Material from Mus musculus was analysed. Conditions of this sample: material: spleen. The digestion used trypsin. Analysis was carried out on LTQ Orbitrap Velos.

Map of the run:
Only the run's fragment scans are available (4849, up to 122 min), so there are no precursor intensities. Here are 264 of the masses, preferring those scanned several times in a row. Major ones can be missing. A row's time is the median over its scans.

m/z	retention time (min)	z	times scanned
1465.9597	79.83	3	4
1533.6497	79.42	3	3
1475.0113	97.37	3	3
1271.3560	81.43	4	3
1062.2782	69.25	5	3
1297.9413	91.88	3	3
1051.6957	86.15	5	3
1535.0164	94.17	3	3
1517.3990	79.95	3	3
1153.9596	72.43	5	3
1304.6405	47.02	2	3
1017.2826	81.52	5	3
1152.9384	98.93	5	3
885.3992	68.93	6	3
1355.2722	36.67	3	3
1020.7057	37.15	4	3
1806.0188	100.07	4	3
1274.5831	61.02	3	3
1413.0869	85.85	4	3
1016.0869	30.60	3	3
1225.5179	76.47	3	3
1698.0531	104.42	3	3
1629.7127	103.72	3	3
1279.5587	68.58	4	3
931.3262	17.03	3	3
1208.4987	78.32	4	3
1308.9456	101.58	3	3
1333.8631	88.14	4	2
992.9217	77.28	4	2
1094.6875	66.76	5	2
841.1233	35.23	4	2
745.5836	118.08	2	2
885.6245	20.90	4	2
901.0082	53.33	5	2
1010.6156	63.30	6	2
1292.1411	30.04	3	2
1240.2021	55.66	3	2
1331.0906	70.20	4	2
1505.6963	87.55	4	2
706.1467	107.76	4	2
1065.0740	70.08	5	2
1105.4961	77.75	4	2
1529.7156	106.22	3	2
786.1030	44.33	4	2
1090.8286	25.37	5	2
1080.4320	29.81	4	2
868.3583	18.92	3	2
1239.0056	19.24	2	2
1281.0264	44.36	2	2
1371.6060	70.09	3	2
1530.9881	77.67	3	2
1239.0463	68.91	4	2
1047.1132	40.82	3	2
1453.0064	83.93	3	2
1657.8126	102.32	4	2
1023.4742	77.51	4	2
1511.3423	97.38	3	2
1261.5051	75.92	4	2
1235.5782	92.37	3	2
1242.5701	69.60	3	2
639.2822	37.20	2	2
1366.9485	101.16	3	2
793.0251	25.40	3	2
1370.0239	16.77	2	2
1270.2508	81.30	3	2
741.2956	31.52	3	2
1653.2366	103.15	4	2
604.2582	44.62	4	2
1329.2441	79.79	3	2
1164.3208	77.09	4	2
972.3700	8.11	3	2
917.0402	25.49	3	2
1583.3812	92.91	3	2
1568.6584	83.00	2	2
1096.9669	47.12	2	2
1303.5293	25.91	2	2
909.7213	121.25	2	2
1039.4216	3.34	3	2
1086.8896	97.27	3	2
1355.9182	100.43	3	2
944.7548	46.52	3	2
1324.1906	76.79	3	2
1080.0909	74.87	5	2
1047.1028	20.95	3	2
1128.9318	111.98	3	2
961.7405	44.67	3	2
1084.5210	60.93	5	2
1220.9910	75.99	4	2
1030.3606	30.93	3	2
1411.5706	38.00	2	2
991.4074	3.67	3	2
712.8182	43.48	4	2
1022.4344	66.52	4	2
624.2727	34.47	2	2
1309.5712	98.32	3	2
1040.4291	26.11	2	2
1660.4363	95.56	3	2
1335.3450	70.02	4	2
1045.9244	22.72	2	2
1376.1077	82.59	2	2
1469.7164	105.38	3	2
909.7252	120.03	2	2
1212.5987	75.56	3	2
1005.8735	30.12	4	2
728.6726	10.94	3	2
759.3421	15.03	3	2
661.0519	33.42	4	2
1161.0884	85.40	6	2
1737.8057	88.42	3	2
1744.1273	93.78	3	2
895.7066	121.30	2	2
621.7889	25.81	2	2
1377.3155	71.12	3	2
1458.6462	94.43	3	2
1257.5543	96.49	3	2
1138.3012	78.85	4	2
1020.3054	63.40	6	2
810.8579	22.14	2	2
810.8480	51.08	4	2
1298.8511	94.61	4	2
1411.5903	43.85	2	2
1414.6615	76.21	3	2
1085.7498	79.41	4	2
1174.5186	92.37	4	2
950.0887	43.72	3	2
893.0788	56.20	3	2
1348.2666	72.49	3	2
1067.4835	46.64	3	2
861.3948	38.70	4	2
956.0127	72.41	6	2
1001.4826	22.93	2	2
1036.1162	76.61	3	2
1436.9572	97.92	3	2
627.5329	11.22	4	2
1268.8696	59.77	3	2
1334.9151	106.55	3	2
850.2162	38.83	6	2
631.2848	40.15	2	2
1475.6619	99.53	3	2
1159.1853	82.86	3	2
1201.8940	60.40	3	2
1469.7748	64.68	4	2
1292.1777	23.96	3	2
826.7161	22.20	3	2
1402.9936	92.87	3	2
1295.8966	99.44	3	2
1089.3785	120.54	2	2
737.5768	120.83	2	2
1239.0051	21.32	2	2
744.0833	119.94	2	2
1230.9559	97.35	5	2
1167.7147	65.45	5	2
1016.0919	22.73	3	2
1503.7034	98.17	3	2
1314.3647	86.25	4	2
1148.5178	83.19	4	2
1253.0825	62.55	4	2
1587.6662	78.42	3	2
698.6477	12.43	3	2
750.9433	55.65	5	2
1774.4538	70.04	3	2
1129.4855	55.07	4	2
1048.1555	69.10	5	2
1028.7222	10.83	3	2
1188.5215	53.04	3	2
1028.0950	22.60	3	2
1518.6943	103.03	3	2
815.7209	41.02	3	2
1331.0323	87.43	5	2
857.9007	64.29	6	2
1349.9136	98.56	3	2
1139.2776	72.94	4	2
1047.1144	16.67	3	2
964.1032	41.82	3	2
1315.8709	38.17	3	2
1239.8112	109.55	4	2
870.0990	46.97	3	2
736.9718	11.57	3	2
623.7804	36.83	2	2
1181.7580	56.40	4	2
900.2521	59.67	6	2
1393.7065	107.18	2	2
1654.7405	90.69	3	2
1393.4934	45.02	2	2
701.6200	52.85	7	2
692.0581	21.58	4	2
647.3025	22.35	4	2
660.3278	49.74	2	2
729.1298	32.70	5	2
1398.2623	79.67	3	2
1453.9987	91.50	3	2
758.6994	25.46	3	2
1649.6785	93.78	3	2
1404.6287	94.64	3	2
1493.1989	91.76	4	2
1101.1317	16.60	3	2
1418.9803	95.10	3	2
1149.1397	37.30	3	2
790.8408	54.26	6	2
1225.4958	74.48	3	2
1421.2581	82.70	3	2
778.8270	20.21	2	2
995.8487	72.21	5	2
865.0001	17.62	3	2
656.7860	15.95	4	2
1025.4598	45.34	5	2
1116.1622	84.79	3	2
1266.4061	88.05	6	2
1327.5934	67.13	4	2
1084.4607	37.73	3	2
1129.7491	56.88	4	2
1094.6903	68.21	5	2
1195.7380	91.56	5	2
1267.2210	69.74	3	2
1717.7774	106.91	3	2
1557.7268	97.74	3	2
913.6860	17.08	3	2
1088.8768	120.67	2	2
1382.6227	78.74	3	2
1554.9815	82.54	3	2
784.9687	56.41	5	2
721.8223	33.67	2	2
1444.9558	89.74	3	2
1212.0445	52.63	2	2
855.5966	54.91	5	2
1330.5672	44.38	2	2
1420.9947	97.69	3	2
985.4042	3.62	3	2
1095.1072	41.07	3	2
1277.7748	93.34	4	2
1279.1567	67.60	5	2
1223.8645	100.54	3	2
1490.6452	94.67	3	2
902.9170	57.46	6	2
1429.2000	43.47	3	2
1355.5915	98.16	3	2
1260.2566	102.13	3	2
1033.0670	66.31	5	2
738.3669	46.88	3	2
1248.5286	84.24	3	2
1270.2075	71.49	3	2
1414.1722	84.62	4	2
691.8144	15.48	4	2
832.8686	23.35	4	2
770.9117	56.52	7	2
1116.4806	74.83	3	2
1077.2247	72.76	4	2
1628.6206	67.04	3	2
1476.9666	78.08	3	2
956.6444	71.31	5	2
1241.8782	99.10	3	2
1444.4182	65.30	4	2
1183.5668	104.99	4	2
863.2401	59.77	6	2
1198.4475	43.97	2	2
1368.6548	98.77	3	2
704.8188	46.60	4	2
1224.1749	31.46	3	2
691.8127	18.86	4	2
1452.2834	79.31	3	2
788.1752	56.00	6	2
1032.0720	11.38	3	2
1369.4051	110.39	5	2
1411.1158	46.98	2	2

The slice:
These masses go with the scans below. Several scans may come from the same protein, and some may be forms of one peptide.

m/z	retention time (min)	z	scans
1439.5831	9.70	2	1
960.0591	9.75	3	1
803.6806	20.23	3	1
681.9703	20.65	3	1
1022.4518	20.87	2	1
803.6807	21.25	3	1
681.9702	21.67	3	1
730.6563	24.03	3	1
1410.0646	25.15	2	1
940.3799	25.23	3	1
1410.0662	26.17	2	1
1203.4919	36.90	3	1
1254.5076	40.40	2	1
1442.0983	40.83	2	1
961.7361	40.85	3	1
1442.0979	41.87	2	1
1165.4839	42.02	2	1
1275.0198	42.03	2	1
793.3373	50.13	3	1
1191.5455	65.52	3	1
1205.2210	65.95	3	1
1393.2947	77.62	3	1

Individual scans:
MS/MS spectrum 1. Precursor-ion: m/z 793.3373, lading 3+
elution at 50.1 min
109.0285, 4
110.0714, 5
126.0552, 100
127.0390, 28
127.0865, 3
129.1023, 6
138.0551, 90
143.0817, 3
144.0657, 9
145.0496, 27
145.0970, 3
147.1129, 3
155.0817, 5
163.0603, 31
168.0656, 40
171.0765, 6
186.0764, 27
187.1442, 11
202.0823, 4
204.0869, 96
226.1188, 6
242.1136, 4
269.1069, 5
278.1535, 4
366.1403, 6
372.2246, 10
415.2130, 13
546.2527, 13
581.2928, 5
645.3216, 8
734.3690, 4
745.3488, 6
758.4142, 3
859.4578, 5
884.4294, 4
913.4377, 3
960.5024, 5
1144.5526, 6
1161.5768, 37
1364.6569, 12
Plausible peptides:
* N(+1216.42)STTLVMHMK - 90%
Peak labels:
* 110.0714 = imm(H)
* 129.1023 = y1-H2O
* 138.0551 = HexNAc fragment
* 144.0657 = HexNAc fragment
* 147.1129 = y1
* 168.0656 = HexNAc-2H2O
* 186.0764 = HexNAc-H2O
* 202.0823 = b2
* 204.0869 = HexNAc
* 269.1069 = int(MH)
* 278.1535 = y2
* 366.1403 = HexHexNAc
* 415.2130 = y3
* 546.2527 = y4
* 581.2928 = Y0^2+
* 645.3216 = y5
* 859.4578 = y7
* 884.4294 = b8
* 960.5024 = y8
* 1161.5768 = Y0
* 1364.6569 = Y1

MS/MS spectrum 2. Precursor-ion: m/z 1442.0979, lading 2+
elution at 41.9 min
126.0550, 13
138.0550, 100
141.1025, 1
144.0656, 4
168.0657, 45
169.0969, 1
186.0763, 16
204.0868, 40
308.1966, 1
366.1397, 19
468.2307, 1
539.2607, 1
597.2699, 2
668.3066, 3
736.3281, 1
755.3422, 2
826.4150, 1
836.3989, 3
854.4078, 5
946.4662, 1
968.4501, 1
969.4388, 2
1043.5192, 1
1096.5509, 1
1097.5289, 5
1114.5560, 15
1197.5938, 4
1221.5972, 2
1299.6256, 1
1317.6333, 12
Plausible peptides:
* APPIC(+57.02)ESVNK plus an N-glycan near 1769 Da; its composition is open - 90%
Peak labels:
* 138.0550 = HexNAc fragment
* 141.1025 = a2
* 144.0656 = HexNAc fragment
* 168.0657 = HexNAc-2H2O
* 169.0969 = b2
* 186.0763 = HexNAc-H2O
* 204.0868 = HexNAc
* 308.1966 = int(PPI)
* 366.1397 = HexHexNAc
* 468.2307 = int(PPIC(+57.02))
* 539.2607 = b5
* 597.2699 = int(PPIC(+57.02)E)
* 668.3066 = b6
* 736.3281 = y6
* 755.3422 = b7
* 826.4150 = a8
* 836.3989 = b8-H2O
* 854.4078 = b8
* 946.4662 = y8
* 968.4501 = b9
* 1043.5192 = y9
* 1114.5560 = Y0
* 1317.6333 = Y1

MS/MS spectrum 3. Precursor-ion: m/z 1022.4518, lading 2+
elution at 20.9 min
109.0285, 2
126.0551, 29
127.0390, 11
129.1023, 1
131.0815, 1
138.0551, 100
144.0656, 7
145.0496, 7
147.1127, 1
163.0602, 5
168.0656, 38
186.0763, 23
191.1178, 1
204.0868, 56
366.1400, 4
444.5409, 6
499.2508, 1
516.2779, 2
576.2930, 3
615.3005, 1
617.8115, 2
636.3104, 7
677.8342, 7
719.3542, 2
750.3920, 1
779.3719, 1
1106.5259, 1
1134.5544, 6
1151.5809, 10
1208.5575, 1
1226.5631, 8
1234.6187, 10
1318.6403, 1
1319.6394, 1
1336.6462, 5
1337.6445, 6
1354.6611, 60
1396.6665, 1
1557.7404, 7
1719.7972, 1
Plausible peptides:
* ASSSFRPN(+892.32)GTK - 90%
Peak labels:
* 129.1023 = y1-H2O
* 131.0815 = a2
* 138.0551 = HexNAc fragment
* 144.0656 = HexNAc fragment
* 147.1127 = y1
* 168.0656 = HexNAc-2H2O
* 186.0763 = HexNAc-H2O
* 204.0868 = HexNAc
* 366.1400 = HexHexNAc
* 499.2508 = y5-NH3
* 516.2779 = y5
* 576.2930 = Y0^2+
* 636.3104 = b6
* 677.8342 = Y1^2+
* 779.3719 = Y2^2+
* 1151.5809 = Y0
* 1354.6611 = Y1
* 1557.7404 = Y2
* 1719.7972 = Y3

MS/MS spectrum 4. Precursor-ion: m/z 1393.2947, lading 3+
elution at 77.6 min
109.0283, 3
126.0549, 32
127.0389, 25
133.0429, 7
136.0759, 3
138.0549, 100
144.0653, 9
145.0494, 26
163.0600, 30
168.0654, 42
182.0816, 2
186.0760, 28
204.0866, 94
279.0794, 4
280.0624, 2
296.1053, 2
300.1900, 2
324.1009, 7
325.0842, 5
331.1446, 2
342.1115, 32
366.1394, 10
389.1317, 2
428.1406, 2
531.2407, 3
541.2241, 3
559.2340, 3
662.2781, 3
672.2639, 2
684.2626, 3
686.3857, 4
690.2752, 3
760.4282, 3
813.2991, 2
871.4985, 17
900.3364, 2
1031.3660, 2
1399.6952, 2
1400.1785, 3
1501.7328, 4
Plausible peptides: unassigned

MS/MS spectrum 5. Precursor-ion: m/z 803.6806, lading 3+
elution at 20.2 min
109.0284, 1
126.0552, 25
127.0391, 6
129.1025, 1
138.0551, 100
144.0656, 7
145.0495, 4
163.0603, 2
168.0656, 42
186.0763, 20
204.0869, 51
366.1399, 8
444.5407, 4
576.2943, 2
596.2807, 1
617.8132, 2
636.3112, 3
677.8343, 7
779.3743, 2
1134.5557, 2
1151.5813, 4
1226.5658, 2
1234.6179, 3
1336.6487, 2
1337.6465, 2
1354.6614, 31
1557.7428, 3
Plausible peptides: not identified

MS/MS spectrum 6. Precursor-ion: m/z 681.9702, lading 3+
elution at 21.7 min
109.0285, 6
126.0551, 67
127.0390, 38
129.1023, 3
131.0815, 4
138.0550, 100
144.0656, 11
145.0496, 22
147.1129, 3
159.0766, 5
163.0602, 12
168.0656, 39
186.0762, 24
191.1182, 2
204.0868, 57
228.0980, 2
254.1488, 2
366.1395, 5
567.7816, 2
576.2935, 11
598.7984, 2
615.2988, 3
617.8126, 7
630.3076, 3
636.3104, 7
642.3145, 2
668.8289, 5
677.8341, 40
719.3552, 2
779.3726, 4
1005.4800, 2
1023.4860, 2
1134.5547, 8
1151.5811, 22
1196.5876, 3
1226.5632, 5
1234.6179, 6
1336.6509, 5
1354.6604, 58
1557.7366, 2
Plausible peptides:
* ASSSFRPN(+892.32)GTK - 90%
Peak labels:
* 129.1023 = y1-H2O
* 131.0815 = a2
* 138.0550 = HexNAc fragment
* 144.0656 = HexNAc fragment
* 147.1129 = y1
* 159.0766 = b2
* 168.0656 = HexNAc-2H2O
* 186.0762 = HexNAc-H2O
* 204.0868 = HexNAc
* 228.0980 = b3-H2O
* 366.1395 = HexHexNAc
* 576.2935 = Y0^2+
* 636.3104 = b6
* 677.8341 = Y1^2+
* 779.3726 = Y2^2+
* 1005.4800 = b10
* 1151.5811 = Y0
* 1354.6604 = Y1
* 1557.7366 = Y2

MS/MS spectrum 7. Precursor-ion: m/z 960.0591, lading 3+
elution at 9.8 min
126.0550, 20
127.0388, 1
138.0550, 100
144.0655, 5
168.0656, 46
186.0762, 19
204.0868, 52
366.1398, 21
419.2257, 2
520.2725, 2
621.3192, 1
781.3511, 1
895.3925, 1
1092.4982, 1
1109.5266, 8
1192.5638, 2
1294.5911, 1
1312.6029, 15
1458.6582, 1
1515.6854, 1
Plausible peptides:
* TIN(+1768.64)C(+57.02)TTGSQK - 90%
Peak labels:
* 138.0550 = HexNAc fragment
* 144.0655 = HexNAc fragment
* 168.0656 = HexNAc-2H2O
* 186.0762 = HexNAc-H2O
* 204.0868 = HexNAc
* 366.1398 = HexHexNAc
* 419.2257 = y4
* 520.2725 = y5
* 621.3192 = y6
* 781.3511 = y7
* 895.3925 = y8
* 1109.5266 = Y0
* 1312.6029 = Y1
* 1458.6582 = Y1+Fuc
* 1515.6854 = Y2

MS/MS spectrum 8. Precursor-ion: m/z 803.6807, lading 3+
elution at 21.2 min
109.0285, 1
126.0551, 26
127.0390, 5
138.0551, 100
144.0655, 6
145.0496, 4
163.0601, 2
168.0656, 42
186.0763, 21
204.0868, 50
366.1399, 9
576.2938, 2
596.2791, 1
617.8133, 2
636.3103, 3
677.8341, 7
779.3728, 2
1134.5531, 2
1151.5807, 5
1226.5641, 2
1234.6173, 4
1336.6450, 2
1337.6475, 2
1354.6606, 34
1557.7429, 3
Plausible peptides: no reliable match

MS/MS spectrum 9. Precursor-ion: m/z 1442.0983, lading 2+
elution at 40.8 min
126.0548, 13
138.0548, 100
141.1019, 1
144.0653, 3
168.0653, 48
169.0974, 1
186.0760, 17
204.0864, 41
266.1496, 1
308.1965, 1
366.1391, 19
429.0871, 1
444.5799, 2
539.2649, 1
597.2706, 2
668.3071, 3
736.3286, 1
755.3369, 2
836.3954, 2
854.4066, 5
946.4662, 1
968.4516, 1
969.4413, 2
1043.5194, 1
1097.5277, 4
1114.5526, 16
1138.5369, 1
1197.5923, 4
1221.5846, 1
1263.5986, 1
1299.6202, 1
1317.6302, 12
Plausible peptides:
* APPIC(+57.02)ESVNK plus an N-glycan near 1769 Da; its composition is open - 90%
Peak labels:
* 138.0548 = HexNAc fragment
* 141.1019 = a2
* 144.0653 = HexNAc fragment
* 168.0653 = HexNAc-2H2O
* 169.0974 = b2
* 186.0760 = HexNAc-H2O
* 204.0864 = HexNAc
* 266.1496 = b3
* 308.1965 = int(PPI)
* 366.1391 = HexHexNAc
* 539.2649 = b5
* 597.2706 = int(PPIC(+57.02)E)
* 668.3071 = b6
* 736.3286 = y6
* 755.3369 = b7
* 836.3954 = b8-H2O
* 854.4066 = b8
* 946.4662 = y8
* 968.4516 = b9
* 1043.5194 = y9
* 1114.5526 = Y0
* 1317.6302 = Y1

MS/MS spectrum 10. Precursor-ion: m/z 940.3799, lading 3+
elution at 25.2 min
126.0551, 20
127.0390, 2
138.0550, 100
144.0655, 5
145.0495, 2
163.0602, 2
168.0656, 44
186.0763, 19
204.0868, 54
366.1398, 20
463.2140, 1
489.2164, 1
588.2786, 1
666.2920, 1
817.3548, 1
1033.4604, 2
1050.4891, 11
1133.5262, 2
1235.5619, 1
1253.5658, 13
Plausible peptides:
* SLQC(+57.02)VNDSK, glycosylated (about 1769 Da of glycan, composition uncertain) - 90%
Peak labels:
* 138.0550 = HexNAc fragment
* 144.0655 = HexNAc fragment
* 168.0656 = HexNAc-2H2O
* 186.0763 = HexNAc-H2O
* 204.0868 = HexNAc
* 366.1398 = HexHexNAc
* 463.2140 = y4
* 489.2164 = b4
* 588.2786 = b5
* 817.3548 = b7
* 1050.4891 = Y0
* 1253.5658 = Y1

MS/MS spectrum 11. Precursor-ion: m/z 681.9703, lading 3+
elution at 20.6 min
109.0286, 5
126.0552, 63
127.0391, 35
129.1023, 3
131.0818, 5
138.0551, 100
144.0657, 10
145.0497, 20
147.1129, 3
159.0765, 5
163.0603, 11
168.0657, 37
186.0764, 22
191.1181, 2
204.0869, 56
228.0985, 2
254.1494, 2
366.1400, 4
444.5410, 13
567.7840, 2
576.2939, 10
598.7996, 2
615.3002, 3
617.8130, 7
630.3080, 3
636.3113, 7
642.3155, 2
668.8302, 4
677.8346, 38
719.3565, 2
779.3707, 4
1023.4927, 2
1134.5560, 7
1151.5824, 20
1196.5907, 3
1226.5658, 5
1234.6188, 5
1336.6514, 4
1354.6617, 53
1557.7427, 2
Plausible peptides:
* ASSSFRPN(+892.32)GTK - 90%
Peak labels:
* 129.1023 = y1-H2O
* 131.0818 = a2
* 138.0551 = HexNAc fragment
* 144.0657 = HexNAc fragment
* 147.1129 = y1
* 159.0765 = b2
* 168.0657 = HexNAc-2H2O
* 186.0764 = HexNAc-H2O
* 204.0869 = HexNAc
* 228.0985 = b3-H2O
* 366.1400 = HexHexNAc
* 576.2939 = Y0^2+
* 636.3113 = b6
* 677.8346 = Y1^2+
* 779.3707 = Y2^2+
* 1151.5824 = Y0
* 1354.6617 = Y1
* 1557.7427 = Y2

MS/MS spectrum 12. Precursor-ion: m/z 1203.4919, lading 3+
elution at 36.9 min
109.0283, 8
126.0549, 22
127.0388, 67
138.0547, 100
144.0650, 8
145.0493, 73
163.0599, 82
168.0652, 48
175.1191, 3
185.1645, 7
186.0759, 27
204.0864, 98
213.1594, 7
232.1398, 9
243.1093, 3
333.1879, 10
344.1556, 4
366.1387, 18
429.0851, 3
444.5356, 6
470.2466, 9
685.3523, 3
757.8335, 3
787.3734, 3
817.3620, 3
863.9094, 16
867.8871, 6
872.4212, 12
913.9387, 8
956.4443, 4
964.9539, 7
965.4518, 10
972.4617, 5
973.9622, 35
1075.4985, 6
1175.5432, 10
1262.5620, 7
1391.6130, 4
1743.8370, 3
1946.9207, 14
Plausible peptides:
* VLTNQESPYQN(+1864.63)HTGR - 90%
Peak labels:
* 138.0547 = HexNAc fragment
* 144.0650 = HexNAc fragment
* 168.0652 = HexNAc-2H2O
* 175.1191 = y1
* 185.1645 = a2
* 186.0759 = HexNAc-H2O
* 204.0864 = HexNAc
* 213.1594 = b2
* 232.1398 = y2
* 243.1093 = int(NQ)
* 333.1879 = y3
* 344.1556 = int(TNQ)
* 366.1387 = HexHexNAc
* 470.2466 = y4
* 685.3523 = b6
* 757.8335 = y13-NH3^2+
* 872.4212 = Y0^2+
* 972.4617 = y8
* 973.9622 = Y1^2+
* 1075.4985 = Y2^2+
* 1743.8370 = Y0
* 1946.9207 = Y1

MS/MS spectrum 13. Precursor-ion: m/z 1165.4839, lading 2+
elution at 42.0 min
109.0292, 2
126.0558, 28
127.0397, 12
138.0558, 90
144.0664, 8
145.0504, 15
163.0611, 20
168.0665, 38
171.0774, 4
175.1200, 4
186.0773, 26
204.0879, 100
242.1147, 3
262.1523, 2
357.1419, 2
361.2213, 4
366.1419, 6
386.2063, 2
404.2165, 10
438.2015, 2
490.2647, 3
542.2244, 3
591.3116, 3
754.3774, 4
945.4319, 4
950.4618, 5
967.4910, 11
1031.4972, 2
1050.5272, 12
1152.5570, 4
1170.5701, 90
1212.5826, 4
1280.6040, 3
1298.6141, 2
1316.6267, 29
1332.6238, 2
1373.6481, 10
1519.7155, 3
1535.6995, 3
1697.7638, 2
Plausible peptides:
* VN(+1362.48)YTEVSR - 90%
Peak labels:
* 138.0558 = HexNAc fragment
* 144.0664 = HexNAc fragment
* 168.0665 = HexNAc-2H2O
* 175.1200 = y1
* 186.0773 = HexNAc-H2O
* 204.0879 = HexNAc
* 262.1523 = y2
* 361.2213 = y3
* 366.1419 = HexHexNAc
* 490.2647 = y4
* 591.3116 = y5
* 754.3774 = y6
* 967.4910 = Y0
* 1170.5701 = Y1
* 1316.6267 = Y1+Fuc
* 1373.6481 = Y2
* 1519.7155 = Y2+Fuc
* 1535.6995 = Y3
* 1697.7638 = Y4

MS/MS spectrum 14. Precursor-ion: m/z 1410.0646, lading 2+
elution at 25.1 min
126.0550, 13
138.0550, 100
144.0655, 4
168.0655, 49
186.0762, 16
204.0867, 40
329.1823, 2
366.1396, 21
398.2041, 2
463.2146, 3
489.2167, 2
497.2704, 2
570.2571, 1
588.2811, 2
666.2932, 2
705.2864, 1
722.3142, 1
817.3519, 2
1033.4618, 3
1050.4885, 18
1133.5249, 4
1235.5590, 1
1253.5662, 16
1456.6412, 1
Plausible peptides:
* SLQC(+57.02)VNDSK carrying about 1769 Da of N-glycan of unsettled composition - 90%
Peak labels:
* 138.0550 = HexNAc fragment
* 144.0655 = HexNAc fragment
* 168.0655 = HexNAc-2H2O
* 186.0762 = HexNAc-H2O
* 204.0867 = HexNAc
* 329.1823 = b3
* 366.1396 = HexHexNAc
* 463.2146 = y4
* 489.2167 = b4
* 588.2811 = b5
* 705.2864 = y6-NH3
* 722.3142 = y6
* 817.3519 = b7
* 1050.4885 = Y0
* 1253.5662 = Y1
* 1456.6412 = Y2

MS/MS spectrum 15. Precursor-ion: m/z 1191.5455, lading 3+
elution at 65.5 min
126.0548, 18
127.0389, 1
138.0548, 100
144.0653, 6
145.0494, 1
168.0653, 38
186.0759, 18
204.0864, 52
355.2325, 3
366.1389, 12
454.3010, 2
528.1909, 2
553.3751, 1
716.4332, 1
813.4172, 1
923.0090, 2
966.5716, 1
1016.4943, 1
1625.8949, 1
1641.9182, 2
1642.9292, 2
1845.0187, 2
Plausible peptides:
* LLQVVYLHSNNITK with an N-glycan of about 1931 Da, composition not settled - 90%
Peak labels:
* 138.0548 = HexNAc fragment
* 144.0653 = HexNAc fragment
* 168.0653 = HexNAc-2H2O
* 186.0759 = HexNAc-H2O
* 204.0864 = HexNAc
* 355.2325 = b3
* 366.1389 = HexHexNAc
* 454.3010 = b4
* 528.1909 = Hex2HexNAc
* 553.3751 = b5
* 716.4332 = b6
* 813.4172 = y7
* 923.0090 = Y1^2+
* 966.5716 = b8
* 1641.9182 = Y0
* 1642.9292 = Y0 13C
* 1845.0187 = Y1

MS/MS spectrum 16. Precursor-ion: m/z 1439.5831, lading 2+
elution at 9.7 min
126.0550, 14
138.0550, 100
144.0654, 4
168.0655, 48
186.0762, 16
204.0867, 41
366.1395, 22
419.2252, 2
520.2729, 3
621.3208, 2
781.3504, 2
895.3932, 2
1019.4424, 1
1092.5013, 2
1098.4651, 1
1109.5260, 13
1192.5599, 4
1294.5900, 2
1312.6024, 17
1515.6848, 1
Plausible peptides:
* TINC(+57.02)TTGSQK carrying about 1769 Da of N-glycan of unsettled composition - 90%
Peak labels:
* 138.0550 = HexNAc fragment
* 144.0654 = HexNAc fragment
* 168.0655 = HexNAc-2H2O
* 186.0762 = HexNAc-H2O
* 204.0867 = HexNAc
* 366.1395 = HexHexNAc
* 419.2252 = y4
* 520.2729 = y5
* 621.3208 = y6
* 781.3504 = y7
* 895.3932 = y8
* 1109.5260 = Y0
* 1312.6024 = Y1
* 1515.6848 = Y2

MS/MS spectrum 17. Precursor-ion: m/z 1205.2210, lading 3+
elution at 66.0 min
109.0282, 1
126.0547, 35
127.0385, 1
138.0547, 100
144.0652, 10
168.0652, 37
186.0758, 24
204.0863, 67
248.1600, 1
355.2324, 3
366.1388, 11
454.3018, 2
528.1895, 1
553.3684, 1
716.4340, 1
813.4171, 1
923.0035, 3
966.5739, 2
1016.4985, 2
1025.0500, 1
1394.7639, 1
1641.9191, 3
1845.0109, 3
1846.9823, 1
Plausible peptides:
* LLQVVYLHSNNITK with an N-glycan of about 1972 Da, composition not settled - 90%
Peak labels:
* 138.0547 = HexNAc fragment
* 144.0652 = HexNAc fragment
* 168.0652 = HexNAc-2H2O
* 186.0758 = HexNAc-H2O
* 204.0863 = HexNAc
* 248.1600 = y2
* 355.2324 = b3
* 366.1388 = HexHexNAc
* 454.3018 = b4
* 528.1895 = Hex2HexNAc
* 553.3684 = b5
* 716.4340 = b6
* 813.4171 = y7
* 923.0035 = Y1^2+
* 966.5739 = b8
* 1394.7639 = b12
* 1641.9191 = Y0
* 1845.0109 = Y1

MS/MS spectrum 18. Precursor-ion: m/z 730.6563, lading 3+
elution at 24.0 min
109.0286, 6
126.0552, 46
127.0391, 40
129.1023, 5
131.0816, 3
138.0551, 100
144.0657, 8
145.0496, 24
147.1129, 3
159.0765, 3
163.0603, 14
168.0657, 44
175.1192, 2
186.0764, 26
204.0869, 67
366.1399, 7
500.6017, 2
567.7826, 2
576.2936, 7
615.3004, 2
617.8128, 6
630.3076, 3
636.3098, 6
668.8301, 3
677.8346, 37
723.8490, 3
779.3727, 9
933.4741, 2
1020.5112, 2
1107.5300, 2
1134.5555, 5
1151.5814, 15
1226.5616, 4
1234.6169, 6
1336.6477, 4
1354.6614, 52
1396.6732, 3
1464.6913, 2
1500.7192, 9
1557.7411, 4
Plausible peptides:
* ASSSFRPN(+1038.38)GTK - 90%
Peak labels:
* 129.1023 = y1-H2O
* 131.0816 = a2
* 138.0551 = HexNAc fragment
* 144.0657 = HexNAc fragment
* 147.1129 = y1
* 159.0765 = b2
* 168.0657 = HexNAc-2H2O
* 186.0764 = HexNAc-H2O
* 204.0869 = HexNAc
* 366.1399 = HexHexNAc
* 576.2936 = Y0^2+
* 636.3098 = b6
* 677.8346 = Y1^2+
* 779.3727 = Y2^2+
* 1151.5814 = Y0
* 1354.6614 = Y1
* 1500.7192 = Y1+Fuc
* 1557.7411 = Y2

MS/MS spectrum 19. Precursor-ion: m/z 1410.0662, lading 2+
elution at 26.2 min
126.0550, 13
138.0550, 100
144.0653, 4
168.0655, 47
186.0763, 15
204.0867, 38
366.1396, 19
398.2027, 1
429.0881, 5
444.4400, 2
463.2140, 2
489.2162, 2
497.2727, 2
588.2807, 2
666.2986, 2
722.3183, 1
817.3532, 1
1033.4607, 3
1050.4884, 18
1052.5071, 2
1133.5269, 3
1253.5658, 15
Plausible peptides:
* SLQC(+57.02)VNDSK, glycosylated (about 1769 Da of glycan, composition uncertain) - 90%
Peak labels:
* 138.0550 = HexNAc fragment
* 144.0653 = HexNAc fragment
* 168.0655 = HexNAc-2H2O
* 186.0763 = HexNAc-H2O
* 204.0867 = HexNAc
* 366.1396 = HexHexNAc
* 463.2140 = y4
* 489.2162 = b4
* 588.2807 = b5
* 722.3183 = y6
* 817.3532 = b7
* 1050.4884 = Y0
* 1253.5658 = Y1

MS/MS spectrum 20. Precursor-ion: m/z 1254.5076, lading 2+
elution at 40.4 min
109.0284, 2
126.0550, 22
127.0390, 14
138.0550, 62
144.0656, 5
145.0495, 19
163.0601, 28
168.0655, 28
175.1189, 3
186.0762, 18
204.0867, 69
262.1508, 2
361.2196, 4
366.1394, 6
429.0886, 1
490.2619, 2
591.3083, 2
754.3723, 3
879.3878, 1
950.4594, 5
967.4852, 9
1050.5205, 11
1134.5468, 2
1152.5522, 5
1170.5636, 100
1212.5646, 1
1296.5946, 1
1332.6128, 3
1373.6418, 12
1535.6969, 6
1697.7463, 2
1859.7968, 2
Plausible peptides:
* VN(+1540.53)YTEVSR - 90%
Peak labels:
* 138.0550 = HexNAc fragment
* 144.0656 = HexNAc fragment
* 168.0655 = HexNAc-2H2O
* 175.1189 = y1
* 186.0762 = HexNAc-H2O
* 204.0867 = HexNAc
* 262.1508 = y2
* 361.2196 = y3
* 366.1394 = HexHexNAc
* 490.2619 = y4
* 591.3083 = y5
* 754.3723 = y6
* 967.4852 = Y0
* 1170.5636 = Y1
* 1373.6418 = Y2
* 1535.6969 = Y3
* 1697.7463 = Y4
* 1859.7968 = Y5

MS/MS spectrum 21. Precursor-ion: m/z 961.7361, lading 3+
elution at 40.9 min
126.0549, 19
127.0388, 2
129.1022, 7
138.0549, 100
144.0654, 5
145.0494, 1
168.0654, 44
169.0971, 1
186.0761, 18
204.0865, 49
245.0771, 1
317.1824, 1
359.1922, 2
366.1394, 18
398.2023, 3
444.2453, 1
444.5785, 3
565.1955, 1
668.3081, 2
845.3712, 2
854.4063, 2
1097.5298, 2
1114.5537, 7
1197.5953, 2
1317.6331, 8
Plausible peptides:
* APPIC(+57.02)ESVNK carrying about 1769 Da of N-glycan of unsettled composition - 90%
Peak labels:
* 129.1022 = y1-H2O
* 138.0549 = HexNAc fragment
* 144.0654 = HexNAc fragment
* 168.0654 = HexNAc-2H2O
* 169.0971 = b2
* 186.0761 = HexNAc-H2O
* 204.0865 = HexNAc
* 366.1394 = HexHexNAc
* 668.3081 = b6
* 854.4063 = b8
* 1114.5537 = Y0
* 1317.6331 = Y1

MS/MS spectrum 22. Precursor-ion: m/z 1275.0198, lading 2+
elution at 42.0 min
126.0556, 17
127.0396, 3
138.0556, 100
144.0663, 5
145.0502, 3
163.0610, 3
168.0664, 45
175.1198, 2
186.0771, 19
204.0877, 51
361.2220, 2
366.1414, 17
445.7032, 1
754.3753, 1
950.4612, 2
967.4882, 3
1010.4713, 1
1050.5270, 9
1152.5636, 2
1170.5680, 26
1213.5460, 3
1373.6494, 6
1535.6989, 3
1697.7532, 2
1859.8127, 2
Plausible peptides:
* VN(+1581.56)YTEVSR - 90%
Peak labels:
* 138.0556 = HexNAc fragment
* 144.0663 = HexNAc fragment
* 168.0664 = HexNAc-2H2O
* 175.1198 = y1
* 186.0771 = HexNAc-H2O
* 204.0877 = HexNAc
* 361.2220 = y3
* 366.1414 = HexHexNAc
* 754.3753 = y6
* 967.4882 = Y0
* 1170.5680 = Y1
* 1373.6494 = Y2
* 1535.6989 = Y3
* 1697.7532 = Y4
* 1859.8127 = Y5

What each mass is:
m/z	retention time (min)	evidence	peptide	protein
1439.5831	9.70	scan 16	TINC(+57.02)TTGSQK, glycosylated (about 1769 Da of glycan, composition uncertain)	Cr2
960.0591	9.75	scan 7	TIN(+1768.64)C(+57.02)TTGSQK	Cr2
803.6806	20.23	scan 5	no label	-
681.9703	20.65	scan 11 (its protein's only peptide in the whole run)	ASSSFRPN(+892.32)GTK	Napsa (rests on one peptide)
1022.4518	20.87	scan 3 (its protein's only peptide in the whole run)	ASSSFRPN(+892.32)GTK	Napsa (rests on one peptide)
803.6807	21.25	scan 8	no label	-
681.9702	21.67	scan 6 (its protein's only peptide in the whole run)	ASSSFRPN(+892.32)GTK	Napsa (rests on one peptide)
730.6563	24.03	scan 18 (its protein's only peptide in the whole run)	ASSSFRPN(+1038.38)GTK	Napsa (rests on one peptide)
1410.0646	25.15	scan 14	SLQC(+57.02)VNDSK, glycosylated (about 1769 Da of glycan, composition uncertain)	Cr2
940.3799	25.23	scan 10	SLQC(+57.02)VNDSK plus an N-glycan near 1769 Da; its composition is open	Cr2
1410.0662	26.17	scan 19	SLQC(+57.02)VNDSK carrying about 1769 Da of N-glycan of unsettled composition	Cr2
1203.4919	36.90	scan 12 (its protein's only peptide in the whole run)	VLTNQESPYQN(+1864.63)HTGR	C1qa (rests on one peptide)
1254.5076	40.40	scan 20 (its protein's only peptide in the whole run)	VN(+1540.53)YTEVSR	Naga (rests on one peptide)
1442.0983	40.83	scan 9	APPIC(+57.02)ESVNK carrying about 1769 Da of N-glycan of unsettled composition	Cr2
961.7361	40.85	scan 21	APPIC(+57.02)ESVNK with an N-glycan of about 1769 Da, composition not settled	Cr2
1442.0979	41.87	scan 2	APPIC(+57.02)ESVNK plus an N-glycan near 1769 Da; its composition is open	Cr2
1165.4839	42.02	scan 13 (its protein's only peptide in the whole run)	VN(+1362.48)YTEVSR	Naga (rests on one peptide)
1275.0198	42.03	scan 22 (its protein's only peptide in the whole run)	VN(+1581.56)YTEVSR	Naga (rests on one peptide)
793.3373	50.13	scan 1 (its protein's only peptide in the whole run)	N(+1216.42)STTLVMHMK	Lrp1 (rests on one peptide)
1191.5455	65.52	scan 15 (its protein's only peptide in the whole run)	LLQVVYLHSNNITK plus an N-glycan near 1931 Da; its composition is open	Bgn (rests on one peptide)
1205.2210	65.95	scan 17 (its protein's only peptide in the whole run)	LLQVVYLHSNNITK with an N-glycan of about 1972 Da, composition not settled	Bgn (rests on one peptide)
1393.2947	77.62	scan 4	no label	-

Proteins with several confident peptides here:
- Scans 2, 7, 9, 10, 14, 16, 19 and 21: 3 peptides of Complement receptor type 2 (Cr2, P19070). These scans cover residues 69-78, 314-323 and 749-757 of its 1025 residues.